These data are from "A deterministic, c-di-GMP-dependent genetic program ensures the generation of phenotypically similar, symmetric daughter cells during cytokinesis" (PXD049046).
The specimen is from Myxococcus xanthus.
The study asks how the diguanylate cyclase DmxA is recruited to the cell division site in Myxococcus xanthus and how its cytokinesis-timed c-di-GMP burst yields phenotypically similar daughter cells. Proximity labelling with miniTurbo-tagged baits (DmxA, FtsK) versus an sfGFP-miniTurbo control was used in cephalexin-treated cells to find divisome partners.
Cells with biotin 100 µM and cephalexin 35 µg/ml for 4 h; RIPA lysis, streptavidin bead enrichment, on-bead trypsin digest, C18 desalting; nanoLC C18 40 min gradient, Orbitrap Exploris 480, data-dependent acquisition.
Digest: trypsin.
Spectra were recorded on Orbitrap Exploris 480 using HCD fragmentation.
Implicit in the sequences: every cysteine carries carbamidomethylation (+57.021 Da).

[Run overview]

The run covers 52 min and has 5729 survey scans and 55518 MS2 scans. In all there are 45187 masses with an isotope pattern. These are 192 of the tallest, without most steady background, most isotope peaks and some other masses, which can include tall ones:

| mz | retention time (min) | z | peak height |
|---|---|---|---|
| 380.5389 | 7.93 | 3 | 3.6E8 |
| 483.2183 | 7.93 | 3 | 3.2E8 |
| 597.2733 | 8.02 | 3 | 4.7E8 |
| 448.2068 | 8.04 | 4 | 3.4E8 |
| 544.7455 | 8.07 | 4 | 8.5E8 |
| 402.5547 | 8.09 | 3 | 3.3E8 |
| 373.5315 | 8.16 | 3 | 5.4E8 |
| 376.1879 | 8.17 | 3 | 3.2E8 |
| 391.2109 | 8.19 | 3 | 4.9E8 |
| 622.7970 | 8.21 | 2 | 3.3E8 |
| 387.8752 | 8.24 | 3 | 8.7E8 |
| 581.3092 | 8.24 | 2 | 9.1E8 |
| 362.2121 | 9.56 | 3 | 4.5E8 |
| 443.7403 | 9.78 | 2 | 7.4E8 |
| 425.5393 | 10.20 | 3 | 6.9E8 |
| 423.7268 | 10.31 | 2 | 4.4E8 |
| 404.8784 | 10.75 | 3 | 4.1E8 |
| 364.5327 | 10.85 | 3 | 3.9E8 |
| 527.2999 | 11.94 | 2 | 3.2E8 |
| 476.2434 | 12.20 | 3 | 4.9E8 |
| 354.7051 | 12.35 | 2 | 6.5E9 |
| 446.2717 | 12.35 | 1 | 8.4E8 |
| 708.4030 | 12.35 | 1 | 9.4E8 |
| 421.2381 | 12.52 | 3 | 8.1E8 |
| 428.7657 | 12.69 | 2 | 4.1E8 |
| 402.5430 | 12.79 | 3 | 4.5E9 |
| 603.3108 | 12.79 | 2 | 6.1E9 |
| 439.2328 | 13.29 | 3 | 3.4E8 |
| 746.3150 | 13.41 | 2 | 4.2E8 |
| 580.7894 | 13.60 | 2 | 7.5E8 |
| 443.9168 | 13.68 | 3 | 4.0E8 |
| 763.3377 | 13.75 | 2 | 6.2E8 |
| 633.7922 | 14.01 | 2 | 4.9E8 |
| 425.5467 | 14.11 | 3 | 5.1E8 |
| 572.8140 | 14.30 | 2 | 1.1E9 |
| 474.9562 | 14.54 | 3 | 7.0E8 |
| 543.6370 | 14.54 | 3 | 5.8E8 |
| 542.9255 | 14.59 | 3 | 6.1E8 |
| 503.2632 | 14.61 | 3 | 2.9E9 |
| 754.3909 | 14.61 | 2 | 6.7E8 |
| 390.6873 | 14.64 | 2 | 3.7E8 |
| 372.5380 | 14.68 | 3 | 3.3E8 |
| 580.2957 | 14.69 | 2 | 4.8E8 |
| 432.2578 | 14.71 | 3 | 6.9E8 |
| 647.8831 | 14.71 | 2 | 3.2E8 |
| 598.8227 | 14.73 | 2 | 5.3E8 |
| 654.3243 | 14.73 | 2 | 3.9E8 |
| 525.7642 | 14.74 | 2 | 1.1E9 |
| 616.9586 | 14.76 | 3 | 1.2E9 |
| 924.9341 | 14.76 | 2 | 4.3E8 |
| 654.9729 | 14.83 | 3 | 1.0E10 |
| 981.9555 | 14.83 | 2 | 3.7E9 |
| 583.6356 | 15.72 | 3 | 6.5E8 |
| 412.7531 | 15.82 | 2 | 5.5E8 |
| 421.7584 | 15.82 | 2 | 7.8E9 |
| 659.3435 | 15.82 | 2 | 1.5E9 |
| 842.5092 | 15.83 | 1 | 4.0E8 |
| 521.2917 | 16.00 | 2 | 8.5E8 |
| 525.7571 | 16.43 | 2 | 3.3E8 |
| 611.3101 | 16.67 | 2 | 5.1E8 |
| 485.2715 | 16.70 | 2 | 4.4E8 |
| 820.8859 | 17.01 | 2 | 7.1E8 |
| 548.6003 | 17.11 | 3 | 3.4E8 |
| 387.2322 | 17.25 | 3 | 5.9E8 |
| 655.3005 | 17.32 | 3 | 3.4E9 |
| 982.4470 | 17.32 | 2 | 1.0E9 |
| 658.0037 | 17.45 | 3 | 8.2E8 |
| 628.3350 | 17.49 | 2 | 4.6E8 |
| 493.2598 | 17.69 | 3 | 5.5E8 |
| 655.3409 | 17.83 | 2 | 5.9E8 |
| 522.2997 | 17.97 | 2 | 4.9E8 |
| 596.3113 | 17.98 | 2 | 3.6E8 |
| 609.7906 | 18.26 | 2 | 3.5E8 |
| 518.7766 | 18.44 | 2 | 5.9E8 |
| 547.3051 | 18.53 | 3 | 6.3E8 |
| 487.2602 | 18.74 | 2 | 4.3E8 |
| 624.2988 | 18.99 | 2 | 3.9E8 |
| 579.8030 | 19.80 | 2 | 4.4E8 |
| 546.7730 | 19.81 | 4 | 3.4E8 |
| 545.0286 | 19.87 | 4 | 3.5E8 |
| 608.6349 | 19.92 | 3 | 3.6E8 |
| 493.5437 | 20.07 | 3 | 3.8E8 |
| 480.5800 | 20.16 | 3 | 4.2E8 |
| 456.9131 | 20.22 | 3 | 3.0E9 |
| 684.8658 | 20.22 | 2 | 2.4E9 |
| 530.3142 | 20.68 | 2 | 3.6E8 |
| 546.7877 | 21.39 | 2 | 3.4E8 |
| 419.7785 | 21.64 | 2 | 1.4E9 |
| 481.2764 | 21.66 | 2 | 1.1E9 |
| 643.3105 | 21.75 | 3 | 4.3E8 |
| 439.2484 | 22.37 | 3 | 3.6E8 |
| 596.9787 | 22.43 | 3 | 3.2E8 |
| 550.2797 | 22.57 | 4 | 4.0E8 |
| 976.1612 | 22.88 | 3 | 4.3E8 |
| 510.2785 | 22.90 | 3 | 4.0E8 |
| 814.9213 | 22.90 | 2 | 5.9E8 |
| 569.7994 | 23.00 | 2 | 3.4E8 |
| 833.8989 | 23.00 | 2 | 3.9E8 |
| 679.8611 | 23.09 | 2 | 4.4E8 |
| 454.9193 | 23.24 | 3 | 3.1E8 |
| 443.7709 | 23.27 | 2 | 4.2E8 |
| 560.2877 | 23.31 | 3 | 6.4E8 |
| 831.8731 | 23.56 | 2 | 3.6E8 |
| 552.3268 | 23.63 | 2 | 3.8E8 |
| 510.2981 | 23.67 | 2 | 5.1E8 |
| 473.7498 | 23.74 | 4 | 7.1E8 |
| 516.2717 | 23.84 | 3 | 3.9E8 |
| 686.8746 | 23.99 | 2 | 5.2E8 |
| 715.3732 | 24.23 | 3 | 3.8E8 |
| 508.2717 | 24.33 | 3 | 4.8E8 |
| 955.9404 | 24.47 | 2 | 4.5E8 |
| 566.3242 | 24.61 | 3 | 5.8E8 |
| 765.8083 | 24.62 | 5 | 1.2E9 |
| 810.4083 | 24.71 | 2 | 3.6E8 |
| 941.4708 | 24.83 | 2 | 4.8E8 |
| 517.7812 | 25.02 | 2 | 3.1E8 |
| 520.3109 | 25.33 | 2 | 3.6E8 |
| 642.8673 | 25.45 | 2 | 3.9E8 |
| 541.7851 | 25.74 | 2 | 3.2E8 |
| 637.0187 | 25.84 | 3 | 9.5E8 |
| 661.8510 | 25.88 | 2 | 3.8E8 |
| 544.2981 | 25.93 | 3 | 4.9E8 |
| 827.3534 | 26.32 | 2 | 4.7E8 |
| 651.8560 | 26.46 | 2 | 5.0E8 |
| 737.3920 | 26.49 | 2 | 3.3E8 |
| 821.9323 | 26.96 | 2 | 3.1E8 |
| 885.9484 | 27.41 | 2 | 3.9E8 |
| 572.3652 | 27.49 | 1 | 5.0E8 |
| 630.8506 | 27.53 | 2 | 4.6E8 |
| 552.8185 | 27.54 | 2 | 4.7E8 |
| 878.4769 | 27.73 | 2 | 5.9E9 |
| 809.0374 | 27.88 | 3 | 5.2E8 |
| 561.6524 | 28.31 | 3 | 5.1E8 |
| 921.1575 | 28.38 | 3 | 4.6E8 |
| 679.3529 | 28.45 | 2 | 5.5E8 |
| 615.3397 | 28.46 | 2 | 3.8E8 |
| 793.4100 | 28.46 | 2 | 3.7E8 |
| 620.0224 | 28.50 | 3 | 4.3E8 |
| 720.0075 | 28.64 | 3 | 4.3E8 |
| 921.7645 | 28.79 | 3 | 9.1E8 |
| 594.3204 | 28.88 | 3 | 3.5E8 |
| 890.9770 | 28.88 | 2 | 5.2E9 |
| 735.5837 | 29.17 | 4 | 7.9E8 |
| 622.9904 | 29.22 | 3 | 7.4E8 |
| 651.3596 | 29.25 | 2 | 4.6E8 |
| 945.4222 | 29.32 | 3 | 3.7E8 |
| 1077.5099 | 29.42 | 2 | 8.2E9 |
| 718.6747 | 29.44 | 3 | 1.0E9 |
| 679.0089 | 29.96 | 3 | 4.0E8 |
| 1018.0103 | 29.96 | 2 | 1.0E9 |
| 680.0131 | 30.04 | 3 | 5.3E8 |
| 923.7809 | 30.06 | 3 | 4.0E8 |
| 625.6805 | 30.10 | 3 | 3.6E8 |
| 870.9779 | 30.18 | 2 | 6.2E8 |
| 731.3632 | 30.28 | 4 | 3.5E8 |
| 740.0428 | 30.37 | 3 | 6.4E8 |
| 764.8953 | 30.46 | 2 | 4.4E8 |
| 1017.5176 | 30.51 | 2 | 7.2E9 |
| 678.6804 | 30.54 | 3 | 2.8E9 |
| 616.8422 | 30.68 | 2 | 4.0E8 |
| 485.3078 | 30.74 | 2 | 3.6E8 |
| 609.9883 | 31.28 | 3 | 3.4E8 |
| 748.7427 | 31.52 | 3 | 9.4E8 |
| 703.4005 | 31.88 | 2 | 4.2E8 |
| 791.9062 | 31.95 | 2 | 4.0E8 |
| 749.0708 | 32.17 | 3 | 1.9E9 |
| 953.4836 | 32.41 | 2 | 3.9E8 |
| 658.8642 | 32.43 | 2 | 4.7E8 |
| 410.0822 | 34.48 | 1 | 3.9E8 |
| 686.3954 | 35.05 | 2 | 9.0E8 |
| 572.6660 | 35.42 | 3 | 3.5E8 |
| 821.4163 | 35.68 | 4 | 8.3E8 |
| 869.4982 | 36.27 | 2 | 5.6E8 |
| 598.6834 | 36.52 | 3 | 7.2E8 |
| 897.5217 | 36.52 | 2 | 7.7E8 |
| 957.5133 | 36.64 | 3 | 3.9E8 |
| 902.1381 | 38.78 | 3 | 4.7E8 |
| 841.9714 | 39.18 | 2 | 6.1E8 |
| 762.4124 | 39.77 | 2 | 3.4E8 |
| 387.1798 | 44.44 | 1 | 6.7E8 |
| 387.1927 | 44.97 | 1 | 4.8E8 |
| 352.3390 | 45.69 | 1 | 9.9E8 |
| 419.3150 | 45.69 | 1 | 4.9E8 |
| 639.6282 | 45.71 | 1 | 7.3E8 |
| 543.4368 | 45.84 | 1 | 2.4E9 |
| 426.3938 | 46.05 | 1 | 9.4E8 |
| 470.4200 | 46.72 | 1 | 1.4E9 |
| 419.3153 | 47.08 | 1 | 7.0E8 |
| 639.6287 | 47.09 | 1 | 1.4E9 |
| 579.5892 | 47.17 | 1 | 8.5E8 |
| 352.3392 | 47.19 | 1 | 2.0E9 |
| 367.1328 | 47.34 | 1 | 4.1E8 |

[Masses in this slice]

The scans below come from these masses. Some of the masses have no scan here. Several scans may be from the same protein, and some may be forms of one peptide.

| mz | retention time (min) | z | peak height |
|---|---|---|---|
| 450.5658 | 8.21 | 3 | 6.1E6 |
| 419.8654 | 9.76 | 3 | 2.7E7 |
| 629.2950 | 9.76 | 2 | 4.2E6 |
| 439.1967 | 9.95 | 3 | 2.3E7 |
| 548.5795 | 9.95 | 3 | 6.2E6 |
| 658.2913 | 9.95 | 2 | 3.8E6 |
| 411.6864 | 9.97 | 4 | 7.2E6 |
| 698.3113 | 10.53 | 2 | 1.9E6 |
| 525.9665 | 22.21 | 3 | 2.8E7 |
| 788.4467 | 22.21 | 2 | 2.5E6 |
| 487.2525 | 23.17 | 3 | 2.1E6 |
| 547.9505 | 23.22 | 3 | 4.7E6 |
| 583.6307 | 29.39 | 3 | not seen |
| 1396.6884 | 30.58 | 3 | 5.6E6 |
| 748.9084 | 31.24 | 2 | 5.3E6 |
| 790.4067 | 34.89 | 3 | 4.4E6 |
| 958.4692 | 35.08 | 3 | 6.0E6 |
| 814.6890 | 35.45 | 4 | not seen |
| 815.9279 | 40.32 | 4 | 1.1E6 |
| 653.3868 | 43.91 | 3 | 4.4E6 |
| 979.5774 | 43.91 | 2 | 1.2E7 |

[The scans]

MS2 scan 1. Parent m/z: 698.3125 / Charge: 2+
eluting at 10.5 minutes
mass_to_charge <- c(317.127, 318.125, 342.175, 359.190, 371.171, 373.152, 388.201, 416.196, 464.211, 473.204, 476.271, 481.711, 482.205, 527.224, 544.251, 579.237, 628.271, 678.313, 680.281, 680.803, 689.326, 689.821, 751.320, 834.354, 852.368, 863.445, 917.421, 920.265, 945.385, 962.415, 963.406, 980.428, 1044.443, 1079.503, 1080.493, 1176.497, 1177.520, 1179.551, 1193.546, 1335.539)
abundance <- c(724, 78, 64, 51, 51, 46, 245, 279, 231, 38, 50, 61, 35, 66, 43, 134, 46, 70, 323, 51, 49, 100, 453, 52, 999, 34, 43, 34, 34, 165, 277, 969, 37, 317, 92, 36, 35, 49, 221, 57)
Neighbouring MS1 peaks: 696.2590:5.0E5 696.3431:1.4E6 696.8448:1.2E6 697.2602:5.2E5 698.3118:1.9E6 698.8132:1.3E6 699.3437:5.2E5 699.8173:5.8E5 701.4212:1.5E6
Peptide call: AMNVQTATDSSDR [99%]
From: Peptidase, M20 (Glutamate carboxypeptidase) family (MXAN_0543, Q1DEW1)
Fragment assignments:
- 317.127: b3
- 342.175: internal-NVQ
- 388.201: a4
- 416.196: b4
- 464.211: y4
- 481.711: y9-18^2
- 482.205: y9-17^2
- 527.224: b5-17
- 544.251: b5
- 579.237: y5
- 628.271: b6-17
- 680.281: y6
- 751.320: y7
- 834.354: y8-18
- 852.368: y8
- 962.415: y9-18
- 963.406: y9-17
- 980.428: y9
- 1079.503: y10
- 1176.497: y11-17
- 1193.546: y11

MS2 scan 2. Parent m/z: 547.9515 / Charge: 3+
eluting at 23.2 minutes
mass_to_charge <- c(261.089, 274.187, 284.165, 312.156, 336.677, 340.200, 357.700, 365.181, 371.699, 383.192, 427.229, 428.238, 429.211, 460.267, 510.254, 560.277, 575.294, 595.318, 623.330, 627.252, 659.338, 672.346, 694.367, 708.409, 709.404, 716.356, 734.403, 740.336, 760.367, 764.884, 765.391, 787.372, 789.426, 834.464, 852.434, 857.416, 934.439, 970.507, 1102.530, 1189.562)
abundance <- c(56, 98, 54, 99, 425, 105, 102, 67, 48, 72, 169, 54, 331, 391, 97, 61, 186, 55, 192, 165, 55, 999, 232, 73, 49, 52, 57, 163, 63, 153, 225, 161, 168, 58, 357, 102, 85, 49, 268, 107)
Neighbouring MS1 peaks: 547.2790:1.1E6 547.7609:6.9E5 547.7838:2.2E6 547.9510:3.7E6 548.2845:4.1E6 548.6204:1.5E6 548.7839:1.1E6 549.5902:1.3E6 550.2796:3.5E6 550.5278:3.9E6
Peptide call: IPNKSPAFDPDWVR [99%]
From: Peptidase, M20 (Glutamate carboxypeptidase) family (MXAN_0543, Q1DEW1)
Fragment assignments:
- 274.187: y2
- 336.677: y5^2
- 340.200: internal-PNK
- 427.229: internal-PNKS
- 428.238: b8^2
- 460.267: y3
- 510.254: y13^3
- 575.294: y4
- 595.318: internal-PNKSPA
- 659.338: y11^2
- 672.346: y5
- 708.409: b7
- 716.356: y12^2
- 764.884: y13^2
- 765.391: y13^2 isotope
- 787.372: y6
- 934.439: y7
- 970.507: b9
- 1102.530: y9
- 1189.562: y10

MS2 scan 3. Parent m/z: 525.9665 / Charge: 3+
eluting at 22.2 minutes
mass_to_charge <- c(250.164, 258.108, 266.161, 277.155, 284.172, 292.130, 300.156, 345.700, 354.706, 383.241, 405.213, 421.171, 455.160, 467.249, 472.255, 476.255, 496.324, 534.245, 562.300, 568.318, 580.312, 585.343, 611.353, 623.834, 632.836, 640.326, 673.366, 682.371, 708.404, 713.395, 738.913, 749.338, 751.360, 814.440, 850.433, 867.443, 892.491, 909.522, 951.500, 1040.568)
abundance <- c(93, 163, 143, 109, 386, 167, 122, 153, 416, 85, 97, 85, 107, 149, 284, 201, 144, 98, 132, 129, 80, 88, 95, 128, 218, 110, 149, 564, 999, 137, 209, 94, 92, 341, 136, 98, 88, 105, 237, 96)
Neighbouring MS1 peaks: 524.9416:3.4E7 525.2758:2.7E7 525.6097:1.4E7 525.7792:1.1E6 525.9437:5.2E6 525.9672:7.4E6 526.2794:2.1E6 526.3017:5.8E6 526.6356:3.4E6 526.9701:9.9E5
Peptide call: VLVEALHTQIPEAR [99%]
From: Peptidase, M20 (Glutamate carboxypeptidase) family (MXAN_0543, Q1DEW1)
Fragment assignments:
- 300.156: internal-VEA
- 467.249: y8-18^2
- 472.255: y4
- 476.255: y8^2
- 568.318: y10^2
- 623.834: y11-18^2
- 632.836: y11^2
- 673.366: y12-18^2
- 682.371: y12^2
- 713.395: y6
- 738.913: y13^2
- 814.440: y7
- 951.500: y8
Probably co-isolated: IYQEMTVPDIVHK (3+), giving b2 277.155, y2 284.172, y3 383.241, b3 405.213, y4 496.324, y5 611.353, y6 708.404

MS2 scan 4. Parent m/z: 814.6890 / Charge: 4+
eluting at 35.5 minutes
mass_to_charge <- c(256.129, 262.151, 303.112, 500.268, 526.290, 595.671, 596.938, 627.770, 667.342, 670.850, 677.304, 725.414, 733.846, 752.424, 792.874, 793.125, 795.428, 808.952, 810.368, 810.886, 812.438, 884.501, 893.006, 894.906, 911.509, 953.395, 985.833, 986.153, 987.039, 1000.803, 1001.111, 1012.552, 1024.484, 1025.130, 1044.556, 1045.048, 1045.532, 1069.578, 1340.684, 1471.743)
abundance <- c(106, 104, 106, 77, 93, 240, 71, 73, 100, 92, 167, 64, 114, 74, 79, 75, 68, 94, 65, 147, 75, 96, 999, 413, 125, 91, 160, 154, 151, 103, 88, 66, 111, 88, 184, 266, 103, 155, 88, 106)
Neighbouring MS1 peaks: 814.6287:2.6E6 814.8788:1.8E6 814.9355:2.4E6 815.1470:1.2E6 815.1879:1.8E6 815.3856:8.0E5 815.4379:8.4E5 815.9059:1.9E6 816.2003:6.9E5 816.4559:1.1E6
Peptide call: TWRPALSVTGVDGMPALNSAGNVLRPFTTVK [90%]
From: Peptidase, M20 (Glutamate carboxypeptidase) family (MXAN_0543, Q1DEW1)
Fragment assignments:
- 526.290: b10-18^2
- 595.671: y17^3
- 670.850: b13^2
- 725.414: b6
- 752.424: y14^2
- 795.428: b7-17
- 808.952: y15^2
- 812.438: b7
- 884.501: y17-17^2
- 893.006: y17^2
- 911.509: b8
- 987.039: y19^2
- 1012.552: b9
- 1044.556: y20^2
- 1069.578: b10
- 1340.684: b13
- 1471.743: b14

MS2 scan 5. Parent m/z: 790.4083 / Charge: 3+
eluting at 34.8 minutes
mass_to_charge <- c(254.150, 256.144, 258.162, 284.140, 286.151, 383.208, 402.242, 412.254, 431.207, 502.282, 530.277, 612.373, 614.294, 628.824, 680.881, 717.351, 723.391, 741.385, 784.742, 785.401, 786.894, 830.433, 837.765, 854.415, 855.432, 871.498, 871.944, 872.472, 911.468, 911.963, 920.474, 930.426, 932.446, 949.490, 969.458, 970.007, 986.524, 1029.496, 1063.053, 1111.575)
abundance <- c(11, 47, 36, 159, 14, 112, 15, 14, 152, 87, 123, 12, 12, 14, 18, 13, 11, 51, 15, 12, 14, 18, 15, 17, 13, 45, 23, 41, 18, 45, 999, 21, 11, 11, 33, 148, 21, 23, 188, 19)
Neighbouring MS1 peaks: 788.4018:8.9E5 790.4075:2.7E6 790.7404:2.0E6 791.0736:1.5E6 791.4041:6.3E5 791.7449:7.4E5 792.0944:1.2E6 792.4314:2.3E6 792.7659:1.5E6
Peptide call: FPWVPGIRPMSDDGAELVLNR [90%]
From: Peptidase, M20 (Glutamate carboxypeptidase) family (MXAN_0543, Q1DEW1)
Fragment assignments:
- 254.150: internal-VPG
- 256.144: internal-PW-28
- 284.140: internal-PW
- 383.208: internal-PWV
- 402.242: y3
- 431.207: b3
- 502.282: a4
- 530.277: b4
- 741.385: y20^3
- 786.894: y14^2
- 871.498: y8
- 871.944: y16^2
- 911.468: y17-18^2
- 911.963: y17-17^2
- 920.474: y17^2
- 970.007: y18^2
- 986.524: y9
- 1063.053: y19^2
- 1111.575: y20^2

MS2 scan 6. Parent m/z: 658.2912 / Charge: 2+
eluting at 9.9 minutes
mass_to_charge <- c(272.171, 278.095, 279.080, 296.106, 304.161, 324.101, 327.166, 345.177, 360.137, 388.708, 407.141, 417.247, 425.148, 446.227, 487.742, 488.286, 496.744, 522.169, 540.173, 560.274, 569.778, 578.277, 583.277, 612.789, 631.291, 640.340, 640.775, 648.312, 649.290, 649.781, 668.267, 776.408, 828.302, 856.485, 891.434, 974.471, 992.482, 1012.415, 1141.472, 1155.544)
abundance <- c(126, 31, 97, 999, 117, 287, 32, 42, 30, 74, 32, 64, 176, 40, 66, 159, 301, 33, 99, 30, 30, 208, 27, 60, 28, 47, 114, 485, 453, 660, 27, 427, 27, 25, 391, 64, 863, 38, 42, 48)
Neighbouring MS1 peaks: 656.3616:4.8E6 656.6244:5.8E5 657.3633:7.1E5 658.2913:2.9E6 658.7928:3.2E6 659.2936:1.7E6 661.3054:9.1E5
Peptide call: CYTDKCAIER [99%]
From: Small ribosomal subunit protein uS4A (rpsD1, Q1D749)
Fragment assignments:
- 296.106: a2
- 304.161: y2
- 324.101: b2
- 327.166: internal-TDK-18
- 345.177: internal-TDK
- 388.708: y6^2
- 407.141: b3-18
- 417.247: y3
- 425.148: b3
- 487.742: y8-18^2
- 488.286: y4
- 496.744: y8^2
- 522.169: b4-18
- 540.173: b4
- 578.277: y9^2
- 631.291: y5-17
- 648.312: y5
- 649.290: precursor-18^2
- 649.781: precursor-17^2
- 668.267: b5
- 776.408: y6
- 828.302: b6
- 891.434: y7
- 974.471: y8-18
- 992.482: y8
- 1012.415: b8
- 1141.472: b9
- 1155.544: y9

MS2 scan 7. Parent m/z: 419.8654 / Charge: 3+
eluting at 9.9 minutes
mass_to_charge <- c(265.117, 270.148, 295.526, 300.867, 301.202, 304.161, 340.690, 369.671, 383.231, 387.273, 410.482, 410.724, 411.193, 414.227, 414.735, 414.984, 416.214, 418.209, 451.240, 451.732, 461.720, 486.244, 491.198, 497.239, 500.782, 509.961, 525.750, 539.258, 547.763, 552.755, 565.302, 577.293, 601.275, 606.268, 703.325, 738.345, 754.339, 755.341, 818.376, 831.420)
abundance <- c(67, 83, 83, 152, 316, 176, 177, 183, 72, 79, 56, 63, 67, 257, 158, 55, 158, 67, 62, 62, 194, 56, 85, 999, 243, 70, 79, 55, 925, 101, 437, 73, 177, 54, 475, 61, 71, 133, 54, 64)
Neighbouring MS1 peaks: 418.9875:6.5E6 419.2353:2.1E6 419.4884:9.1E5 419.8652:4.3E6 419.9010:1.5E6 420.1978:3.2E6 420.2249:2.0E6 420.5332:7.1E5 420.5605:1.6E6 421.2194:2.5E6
Peptide call: YTASACRICR [90%]
From: Small ribosomal subunit protein uS4A (rpsD1, Q1D749)
Fragment assignments:
- 265.117: b2
- 418.209: y6^2
- 461.720: y7^2
- 497.239: y8^2
- 547.763: y9^2
- 818.376: y6-17

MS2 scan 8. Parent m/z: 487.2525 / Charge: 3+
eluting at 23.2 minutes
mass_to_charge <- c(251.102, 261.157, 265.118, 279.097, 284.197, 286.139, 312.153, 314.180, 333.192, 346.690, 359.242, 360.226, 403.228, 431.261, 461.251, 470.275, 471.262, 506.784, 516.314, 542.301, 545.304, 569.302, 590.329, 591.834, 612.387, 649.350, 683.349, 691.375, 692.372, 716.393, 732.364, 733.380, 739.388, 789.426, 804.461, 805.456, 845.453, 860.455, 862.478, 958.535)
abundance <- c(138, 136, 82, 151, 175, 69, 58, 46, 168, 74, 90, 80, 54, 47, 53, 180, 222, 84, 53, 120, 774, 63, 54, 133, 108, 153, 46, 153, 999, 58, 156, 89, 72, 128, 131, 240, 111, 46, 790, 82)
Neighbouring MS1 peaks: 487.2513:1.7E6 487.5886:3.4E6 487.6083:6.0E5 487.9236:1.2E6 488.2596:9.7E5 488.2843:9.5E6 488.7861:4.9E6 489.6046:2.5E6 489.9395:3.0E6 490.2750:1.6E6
Peptide call: GDDTILLYGHLDK [90%]
From: Peptidase, M20 (Glutamate carboxypeptidase) family (MXAN_0543, Q1DEW1)
Fragment assignments:
- 471.262: y8-17^2
- 569.302: y5
- 732.364: y6
- 845.453: y7
- 958.535: y8

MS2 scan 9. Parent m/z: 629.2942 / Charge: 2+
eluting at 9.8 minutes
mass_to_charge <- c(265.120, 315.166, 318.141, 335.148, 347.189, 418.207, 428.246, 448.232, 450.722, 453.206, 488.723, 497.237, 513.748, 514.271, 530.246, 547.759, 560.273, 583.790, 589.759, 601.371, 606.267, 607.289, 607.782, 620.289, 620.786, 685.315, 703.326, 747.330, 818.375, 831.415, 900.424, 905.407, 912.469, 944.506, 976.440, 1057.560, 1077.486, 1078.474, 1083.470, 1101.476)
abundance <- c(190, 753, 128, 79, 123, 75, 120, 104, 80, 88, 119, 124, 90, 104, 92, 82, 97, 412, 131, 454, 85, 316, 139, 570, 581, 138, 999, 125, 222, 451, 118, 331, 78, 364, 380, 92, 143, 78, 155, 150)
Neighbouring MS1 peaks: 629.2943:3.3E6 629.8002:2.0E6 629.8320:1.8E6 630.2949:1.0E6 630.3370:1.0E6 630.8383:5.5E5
Same neutral mass as scan 7, at another charge and at about the same time. Shared peaks include scan 7's b2, y6^2, y8^2 and y9^2.
Peptide call: YTASACRICR [99%]
From: Small ribosomal subunit protein uS4A (rpsD1, Q1D749)
Fragment assignments:
- 265.120: b2
- 318.141: b3-18
- 335.148: y2
- 418.207: y6^2
- 448.232: y3
- 453.206: y7-17^2
- 488.723: y8-17^2
- 497.237: y8^2
- 547.759: y9^2
- 620.289: precursor-18^2
- 620.786: precursor-17^2
- 747.330: y5-17
- 818.375: y6-17
- 905.407: y7-17
- 976.440: y8-17
- 1077.486: y9-17
- 1083.470: b9
Probably co-isolated: SNIIKPGSDAEK (2+), giving b3 315.166, y3 347.189, b4 428.246, y6 606.267, y7 703.326, y8 831.415, b9 912.469, y9 944.506

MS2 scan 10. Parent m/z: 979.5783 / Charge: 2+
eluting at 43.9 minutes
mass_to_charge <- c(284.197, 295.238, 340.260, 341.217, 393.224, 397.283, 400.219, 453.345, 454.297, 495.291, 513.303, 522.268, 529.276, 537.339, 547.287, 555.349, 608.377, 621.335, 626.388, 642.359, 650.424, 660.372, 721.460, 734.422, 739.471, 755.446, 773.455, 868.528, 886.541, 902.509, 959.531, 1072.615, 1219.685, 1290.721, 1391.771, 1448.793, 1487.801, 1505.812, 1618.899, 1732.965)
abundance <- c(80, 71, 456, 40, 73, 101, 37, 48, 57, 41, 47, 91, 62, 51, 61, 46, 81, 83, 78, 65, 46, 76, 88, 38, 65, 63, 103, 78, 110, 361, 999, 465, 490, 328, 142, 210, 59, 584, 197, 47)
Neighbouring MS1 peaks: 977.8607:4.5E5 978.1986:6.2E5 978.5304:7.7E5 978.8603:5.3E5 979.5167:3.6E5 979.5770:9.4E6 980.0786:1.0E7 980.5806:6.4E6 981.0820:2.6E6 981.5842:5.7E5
Peptide call: ILILGGTAFLGPALVEFAR [99%]
From: NAD dependent epimerase/dehydratase family (MXAN_0533, Q1DEX1)
Fragment assignments:
- 284.197: internal-ILG
- 340.260: b3
- 341.217: internal-ILGG
- 393.224: y3
- 397.283: internal-LILG
- 453.345: b4
- 522.268: y4
- 621.335: y5
- 650.424: b7-18
- 721.460: b8-18
- 734.422: y6
- 739.471: b8
- 868.528: b9-18
- 886.541: b9
- 902.509: y8
- 959.531: y9
- 1072.615: y10
- 1219.685: y11
- 1290.721: y12
- 1391.771: y13
- 1448.793: y14
- 1487.801: y15-18
- 1505.812: y15
- 1618.899: y16

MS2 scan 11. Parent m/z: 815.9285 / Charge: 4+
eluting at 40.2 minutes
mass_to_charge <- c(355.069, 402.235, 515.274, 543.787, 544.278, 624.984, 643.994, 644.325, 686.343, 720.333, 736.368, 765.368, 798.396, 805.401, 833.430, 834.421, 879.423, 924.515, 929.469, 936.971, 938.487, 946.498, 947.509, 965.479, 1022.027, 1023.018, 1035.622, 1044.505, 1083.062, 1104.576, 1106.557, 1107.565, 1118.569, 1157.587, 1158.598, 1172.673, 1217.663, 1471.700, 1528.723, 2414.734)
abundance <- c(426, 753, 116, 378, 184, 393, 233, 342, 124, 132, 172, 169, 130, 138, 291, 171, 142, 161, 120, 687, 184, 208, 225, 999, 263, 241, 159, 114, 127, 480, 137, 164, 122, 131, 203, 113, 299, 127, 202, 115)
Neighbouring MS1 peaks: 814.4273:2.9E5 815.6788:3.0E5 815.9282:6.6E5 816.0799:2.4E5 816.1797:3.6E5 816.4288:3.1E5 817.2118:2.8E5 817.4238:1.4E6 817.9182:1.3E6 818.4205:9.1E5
Peptide call: FPEAQFLITGLLGPGSNAHGPNEFLHIPTGK isolated at M+1 [90%]
From: Peptidase, M20 (Glutamate carboxypeptidase) family (MXAN_0543, Q1DEW1)
Fragment assignments:
- 402.235: y4
- 624.984: y18^3
- 643.994: y19^3
- 644.325: y19^3 isotope
- 720.333: b6
- 833.430: b7
- 879.423: y17-18^2
- 929.469: b8-17
- 936.971: y18^2
- 946.498: b8
- 947.509: b8 isotope
- 965.479: y19^2
- 1022.027: y20^2
- 1104.576: b10
- 1157.587: y23^2
- 1217.663: b11

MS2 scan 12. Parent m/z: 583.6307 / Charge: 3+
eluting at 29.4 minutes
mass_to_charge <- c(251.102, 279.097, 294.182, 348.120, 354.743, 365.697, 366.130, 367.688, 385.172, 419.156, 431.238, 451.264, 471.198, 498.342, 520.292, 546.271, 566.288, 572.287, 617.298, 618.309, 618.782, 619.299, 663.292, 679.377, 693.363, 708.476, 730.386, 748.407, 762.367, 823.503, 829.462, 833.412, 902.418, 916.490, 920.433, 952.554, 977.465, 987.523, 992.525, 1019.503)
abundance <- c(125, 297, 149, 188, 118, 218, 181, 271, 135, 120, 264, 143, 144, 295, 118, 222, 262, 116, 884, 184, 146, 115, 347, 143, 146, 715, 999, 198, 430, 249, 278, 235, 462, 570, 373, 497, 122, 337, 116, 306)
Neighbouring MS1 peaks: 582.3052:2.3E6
Peptide call: KLTCCVASVIADHFK [99%]
From: Peptidase, M20 (Glutamate carboxypeptidase) family (MXAN_0543, Q1DEW1)
Fragment assignments:
- 294.182: y2
- 365.697: y6^2
- 431.238: y3
- 471.198: internal-ADHF
- 546.271: y4
- 617.298: y5
- 663.292: b5
- 730.386: y6
- 762.367: b6
- 829.462: y7
- 833.412: b7
- 902.418: b8-18
- 916.490: y8
- 920.433: b8
- 987.523: y9
- 1019.503: b9

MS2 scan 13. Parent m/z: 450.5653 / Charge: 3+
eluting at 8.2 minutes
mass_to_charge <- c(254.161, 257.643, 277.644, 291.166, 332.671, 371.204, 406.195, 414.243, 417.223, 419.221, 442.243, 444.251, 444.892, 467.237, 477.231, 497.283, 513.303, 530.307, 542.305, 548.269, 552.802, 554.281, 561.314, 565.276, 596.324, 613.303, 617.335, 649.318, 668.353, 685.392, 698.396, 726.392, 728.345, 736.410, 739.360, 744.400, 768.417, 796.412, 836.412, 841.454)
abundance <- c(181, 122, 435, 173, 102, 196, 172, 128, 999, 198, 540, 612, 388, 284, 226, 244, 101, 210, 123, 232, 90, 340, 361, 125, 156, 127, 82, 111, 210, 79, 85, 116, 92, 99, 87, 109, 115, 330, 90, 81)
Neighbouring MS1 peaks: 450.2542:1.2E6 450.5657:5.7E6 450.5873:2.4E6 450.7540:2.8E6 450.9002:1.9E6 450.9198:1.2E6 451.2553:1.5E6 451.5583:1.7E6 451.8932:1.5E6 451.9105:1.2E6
Peptide call: RPYPPGQHGQGR [99%]
From: Small ribosomal subunit protein uS4A (rpsD1, Q1D749)
Fragment assignments:
- 254.161: b2
- 257.643: b4^2
- 277.644: y5^2
- 417.223: b3
- 444.892: precursor-17^3
- 467.237: b8^2
- 554.281: y5
- 668.353: b6
- 739.360: y7
- 768.417: a7
- 796.412: b7
- 836.412: y8

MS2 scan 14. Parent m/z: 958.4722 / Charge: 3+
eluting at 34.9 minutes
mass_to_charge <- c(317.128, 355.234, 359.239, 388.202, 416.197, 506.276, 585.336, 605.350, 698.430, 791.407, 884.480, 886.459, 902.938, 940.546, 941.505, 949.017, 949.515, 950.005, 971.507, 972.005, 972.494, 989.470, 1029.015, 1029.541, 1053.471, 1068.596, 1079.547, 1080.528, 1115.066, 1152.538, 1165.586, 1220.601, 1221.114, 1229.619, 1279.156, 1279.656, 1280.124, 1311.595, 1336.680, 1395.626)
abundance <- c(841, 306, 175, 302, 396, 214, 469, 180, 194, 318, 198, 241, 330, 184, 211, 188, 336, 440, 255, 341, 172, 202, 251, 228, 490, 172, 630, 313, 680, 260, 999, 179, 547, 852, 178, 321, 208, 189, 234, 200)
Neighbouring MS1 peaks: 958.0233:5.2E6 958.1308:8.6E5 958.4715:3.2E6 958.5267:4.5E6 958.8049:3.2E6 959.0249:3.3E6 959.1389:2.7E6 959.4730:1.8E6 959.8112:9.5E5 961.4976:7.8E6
Peptide call: AMNVQTATDSSDRIWEQEILPALER [99%]
From: Peptidase, M20 (Glutamate carboxypeptidase) family (MXAN_0543, Q1DEW1)
Fragment assignments:
- 317.128: b3
- 388.202: a4
- 416.197: b4
- 585.336: y5
- 698.430: y6
- 884.480: y14^2
- 940.546: y8
- 971.507: y16^2
- 972.005: y16^2 isotope
- 1029.015: y17^2
- 1068.596: y9
- 1079.547: y18^2
- 1115.066: y19^2
- 1165.586: y20^2
- 1220.601: y21-18^2
- 1221.114: y21-17^2
- 1229.619: y21^2
- 1279.156: y22^2
- 1279.656: y22^2 isotope

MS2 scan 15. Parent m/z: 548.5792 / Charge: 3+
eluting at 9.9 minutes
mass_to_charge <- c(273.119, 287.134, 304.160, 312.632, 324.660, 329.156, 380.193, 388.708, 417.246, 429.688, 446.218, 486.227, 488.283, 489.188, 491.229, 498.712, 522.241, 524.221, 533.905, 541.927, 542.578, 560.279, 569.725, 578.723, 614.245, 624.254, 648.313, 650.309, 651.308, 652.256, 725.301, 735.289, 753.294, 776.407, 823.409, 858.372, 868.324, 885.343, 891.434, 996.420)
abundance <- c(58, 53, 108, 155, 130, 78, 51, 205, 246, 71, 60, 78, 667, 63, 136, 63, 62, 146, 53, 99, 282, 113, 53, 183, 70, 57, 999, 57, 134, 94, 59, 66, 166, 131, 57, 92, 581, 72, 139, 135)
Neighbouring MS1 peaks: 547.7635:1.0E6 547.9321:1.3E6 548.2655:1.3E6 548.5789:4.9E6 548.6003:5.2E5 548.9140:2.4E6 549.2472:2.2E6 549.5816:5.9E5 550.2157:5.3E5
Compared with scan 6, the neutral mass is about 328.15 Da heavier. Recurring here: scan 6's y2, y3, y4, y5, y6, y6^2 and y7. Shifted by that mass: that scan's b2 to 652.256 (b5 here), b3 to 753.294 (b6 here), b4 to 868.324 (b7 here), b5 to 996.420 (b8 here).
Peptide call: GDRCYTDKCAIER [99%]
From: Small ribosomal subunit protein uS4A (rpsD1, Q1D749)
Fragment assignments:
- 287.134: y2-17
- 304.160: y2
- 324.660: y5^2
- 329.156: b3
- 380.193: y6-17^2
- 388.708: y6^2
- 417.246: y3
- 446.218: y7^2
- 488.283: y4
- 489.188: b4
- 491.229: y11^3
- 498.712: b8^2
- 542.578: precursor-18^3
- 569.725: b9-18^2
- 578.723: b9^2
- 614.245: b10^2
- 624.254: a5
- 648.313: y5
- 652.256: b5
- 725.301: a6
- 735.289: b6-18
- 753.294: b6
- 776.407: y6
- 868.324: b7
- 891.434: y7
- 996.420: b8

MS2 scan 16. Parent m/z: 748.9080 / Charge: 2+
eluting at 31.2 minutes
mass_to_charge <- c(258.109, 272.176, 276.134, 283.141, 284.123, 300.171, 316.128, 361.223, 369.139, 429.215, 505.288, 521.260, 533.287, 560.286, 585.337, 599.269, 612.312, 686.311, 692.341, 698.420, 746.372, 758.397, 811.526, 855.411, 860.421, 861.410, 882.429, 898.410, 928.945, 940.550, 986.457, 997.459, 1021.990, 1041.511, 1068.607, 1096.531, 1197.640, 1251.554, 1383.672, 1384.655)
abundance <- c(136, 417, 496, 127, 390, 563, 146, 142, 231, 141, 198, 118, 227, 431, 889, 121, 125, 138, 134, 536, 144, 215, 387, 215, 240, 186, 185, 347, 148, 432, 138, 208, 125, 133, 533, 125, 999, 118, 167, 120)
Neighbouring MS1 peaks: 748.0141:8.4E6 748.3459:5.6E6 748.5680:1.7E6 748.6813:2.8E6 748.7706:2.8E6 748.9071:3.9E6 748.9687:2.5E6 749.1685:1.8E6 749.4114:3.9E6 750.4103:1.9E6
Compared with scan 14, this peptide measures about 1376.59 Da lighter. Recurring here: scan 14's y5, y6, y8 and y9.
Peptide call: IWEQEILPALER [99%]
From: Peptidase, M20 (Glutamate carboxypeptidase) family (MXAN_0543, Q1DEW1)
Fragment assignments:
- 258.109: internal-EQ
- 272.176: a2
- 300.171: b2
- 316.128: internal-WE
- 429.215: b3
- 585.337: y5
- 686.311: b5
- 698.420: y6
- 940.550: y8
- 1068.607: y9
- 1197.640: y10

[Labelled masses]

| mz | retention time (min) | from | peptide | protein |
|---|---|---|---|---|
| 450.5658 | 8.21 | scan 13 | RPYPPGQHGQGR | rpsD1 |
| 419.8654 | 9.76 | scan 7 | YTASACRICR | rpsD1 |
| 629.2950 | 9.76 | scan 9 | YTASACRICR | rpsD1 |
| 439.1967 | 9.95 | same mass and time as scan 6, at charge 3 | CYTDKCAIER | rpsD1 |
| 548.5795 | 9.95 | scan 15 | GDRCYTDKCAIER | rpsD1 |
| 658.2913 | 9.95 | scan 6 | CYTDKCAIER | rpsD1 |
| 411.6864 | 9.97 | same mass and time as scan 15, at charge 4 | GDRCYTDKCAIER | rpsD1 |
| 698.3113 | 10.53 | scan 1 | AMNVQTATDSSDR | Peptidase, M20 (Glutamate carboxypeptidase) family (Q1DEW1) |
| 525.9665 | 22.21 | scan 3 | VLVEALHTQIPEAR | Peptidase, M20 (Glutamate carboxypeptidase) family (Q1DEW1) |
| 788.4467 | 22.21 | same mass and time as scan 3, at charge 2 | VLVEALHTQIPEAR | Peptidase, M20 (Glutamate carboxypeptidase) family (Q1DEW1) |
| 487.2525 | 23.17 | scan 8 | GDDTILLYGHLDK | Peptidase, M20 (Glutamate carboxypeptidase) family (Q1DEW1) |
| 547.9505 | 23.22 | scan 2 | IPNKSPAFDPDWVR | Peptidase, M20 (Glutamate carboxypeptidase) family (Q1DEW1) |
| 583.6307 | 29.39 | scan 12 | KLTCCVASVIADHFK | Peptidase, M20 (Glutamate carboxypeptidase) family (Q1DEW1) |
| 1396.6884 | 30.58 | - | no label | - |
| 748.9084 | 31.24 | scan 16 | IWEQEILPALER | Peptidase, M20 (Glutamate carboxypeptidase) family (Q1DEW1) |
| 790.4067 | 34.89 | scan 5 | FPWVPGIRPMSDDGAELVLNR | Peptidase, M20 (Glutamate carboxypeptidase) family (Q1DEW1) |
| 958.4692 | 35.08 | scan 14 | AMNVQTATDSSDRIWEQEILPALER | Peptidase, M20 (Glutamate carboxypeptidase) family (Q1DEW1) |
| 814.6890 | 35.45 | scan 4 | TWRPALSVTGVDGMPALNSAGNVLRPFTTVK | Peptidase, M20 (Glutamate carboxypeptidase) family (Q1DEW1) |
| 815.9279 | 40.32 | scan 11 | FPEAQFLITGLLGPGSNAHGPNEFLHIPTGK isolated at M+1 | Peptidase, M20 (Glutamate carboxypeptidase) family (Q1DEW1) |
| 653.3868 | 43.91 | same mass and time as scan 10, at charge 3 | ILILGGTAFLGPALVEFAR | NAD dependent epimerase/dehydratase family (Q1DEX1) |
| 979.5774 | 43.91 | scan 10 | ILILGGTAFLGPALVEFAR | NAD dependent epimerase/dehydratase family (Q1DEX1) |

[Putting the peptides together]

- Scans 1, 2, 3, 4, 5, 8, 11, 12, 14 and 16: 10 peptides of Peptidase, M20 (Glutamate carboxypeptidase) family (MXAN_0543, Q1DEW1). These scans cover residues 50-74, 78-91, 144-156, 310-323, 342-393 and 480-525 of its 526 residues.
- Scans 6, 7, 9, 13 and 15: 4 peptides of Small ribosomal subunit protein uS4A (rpsD1, Q1D749). These scans cover residues 4-13 and 23-47 of its 208 residues.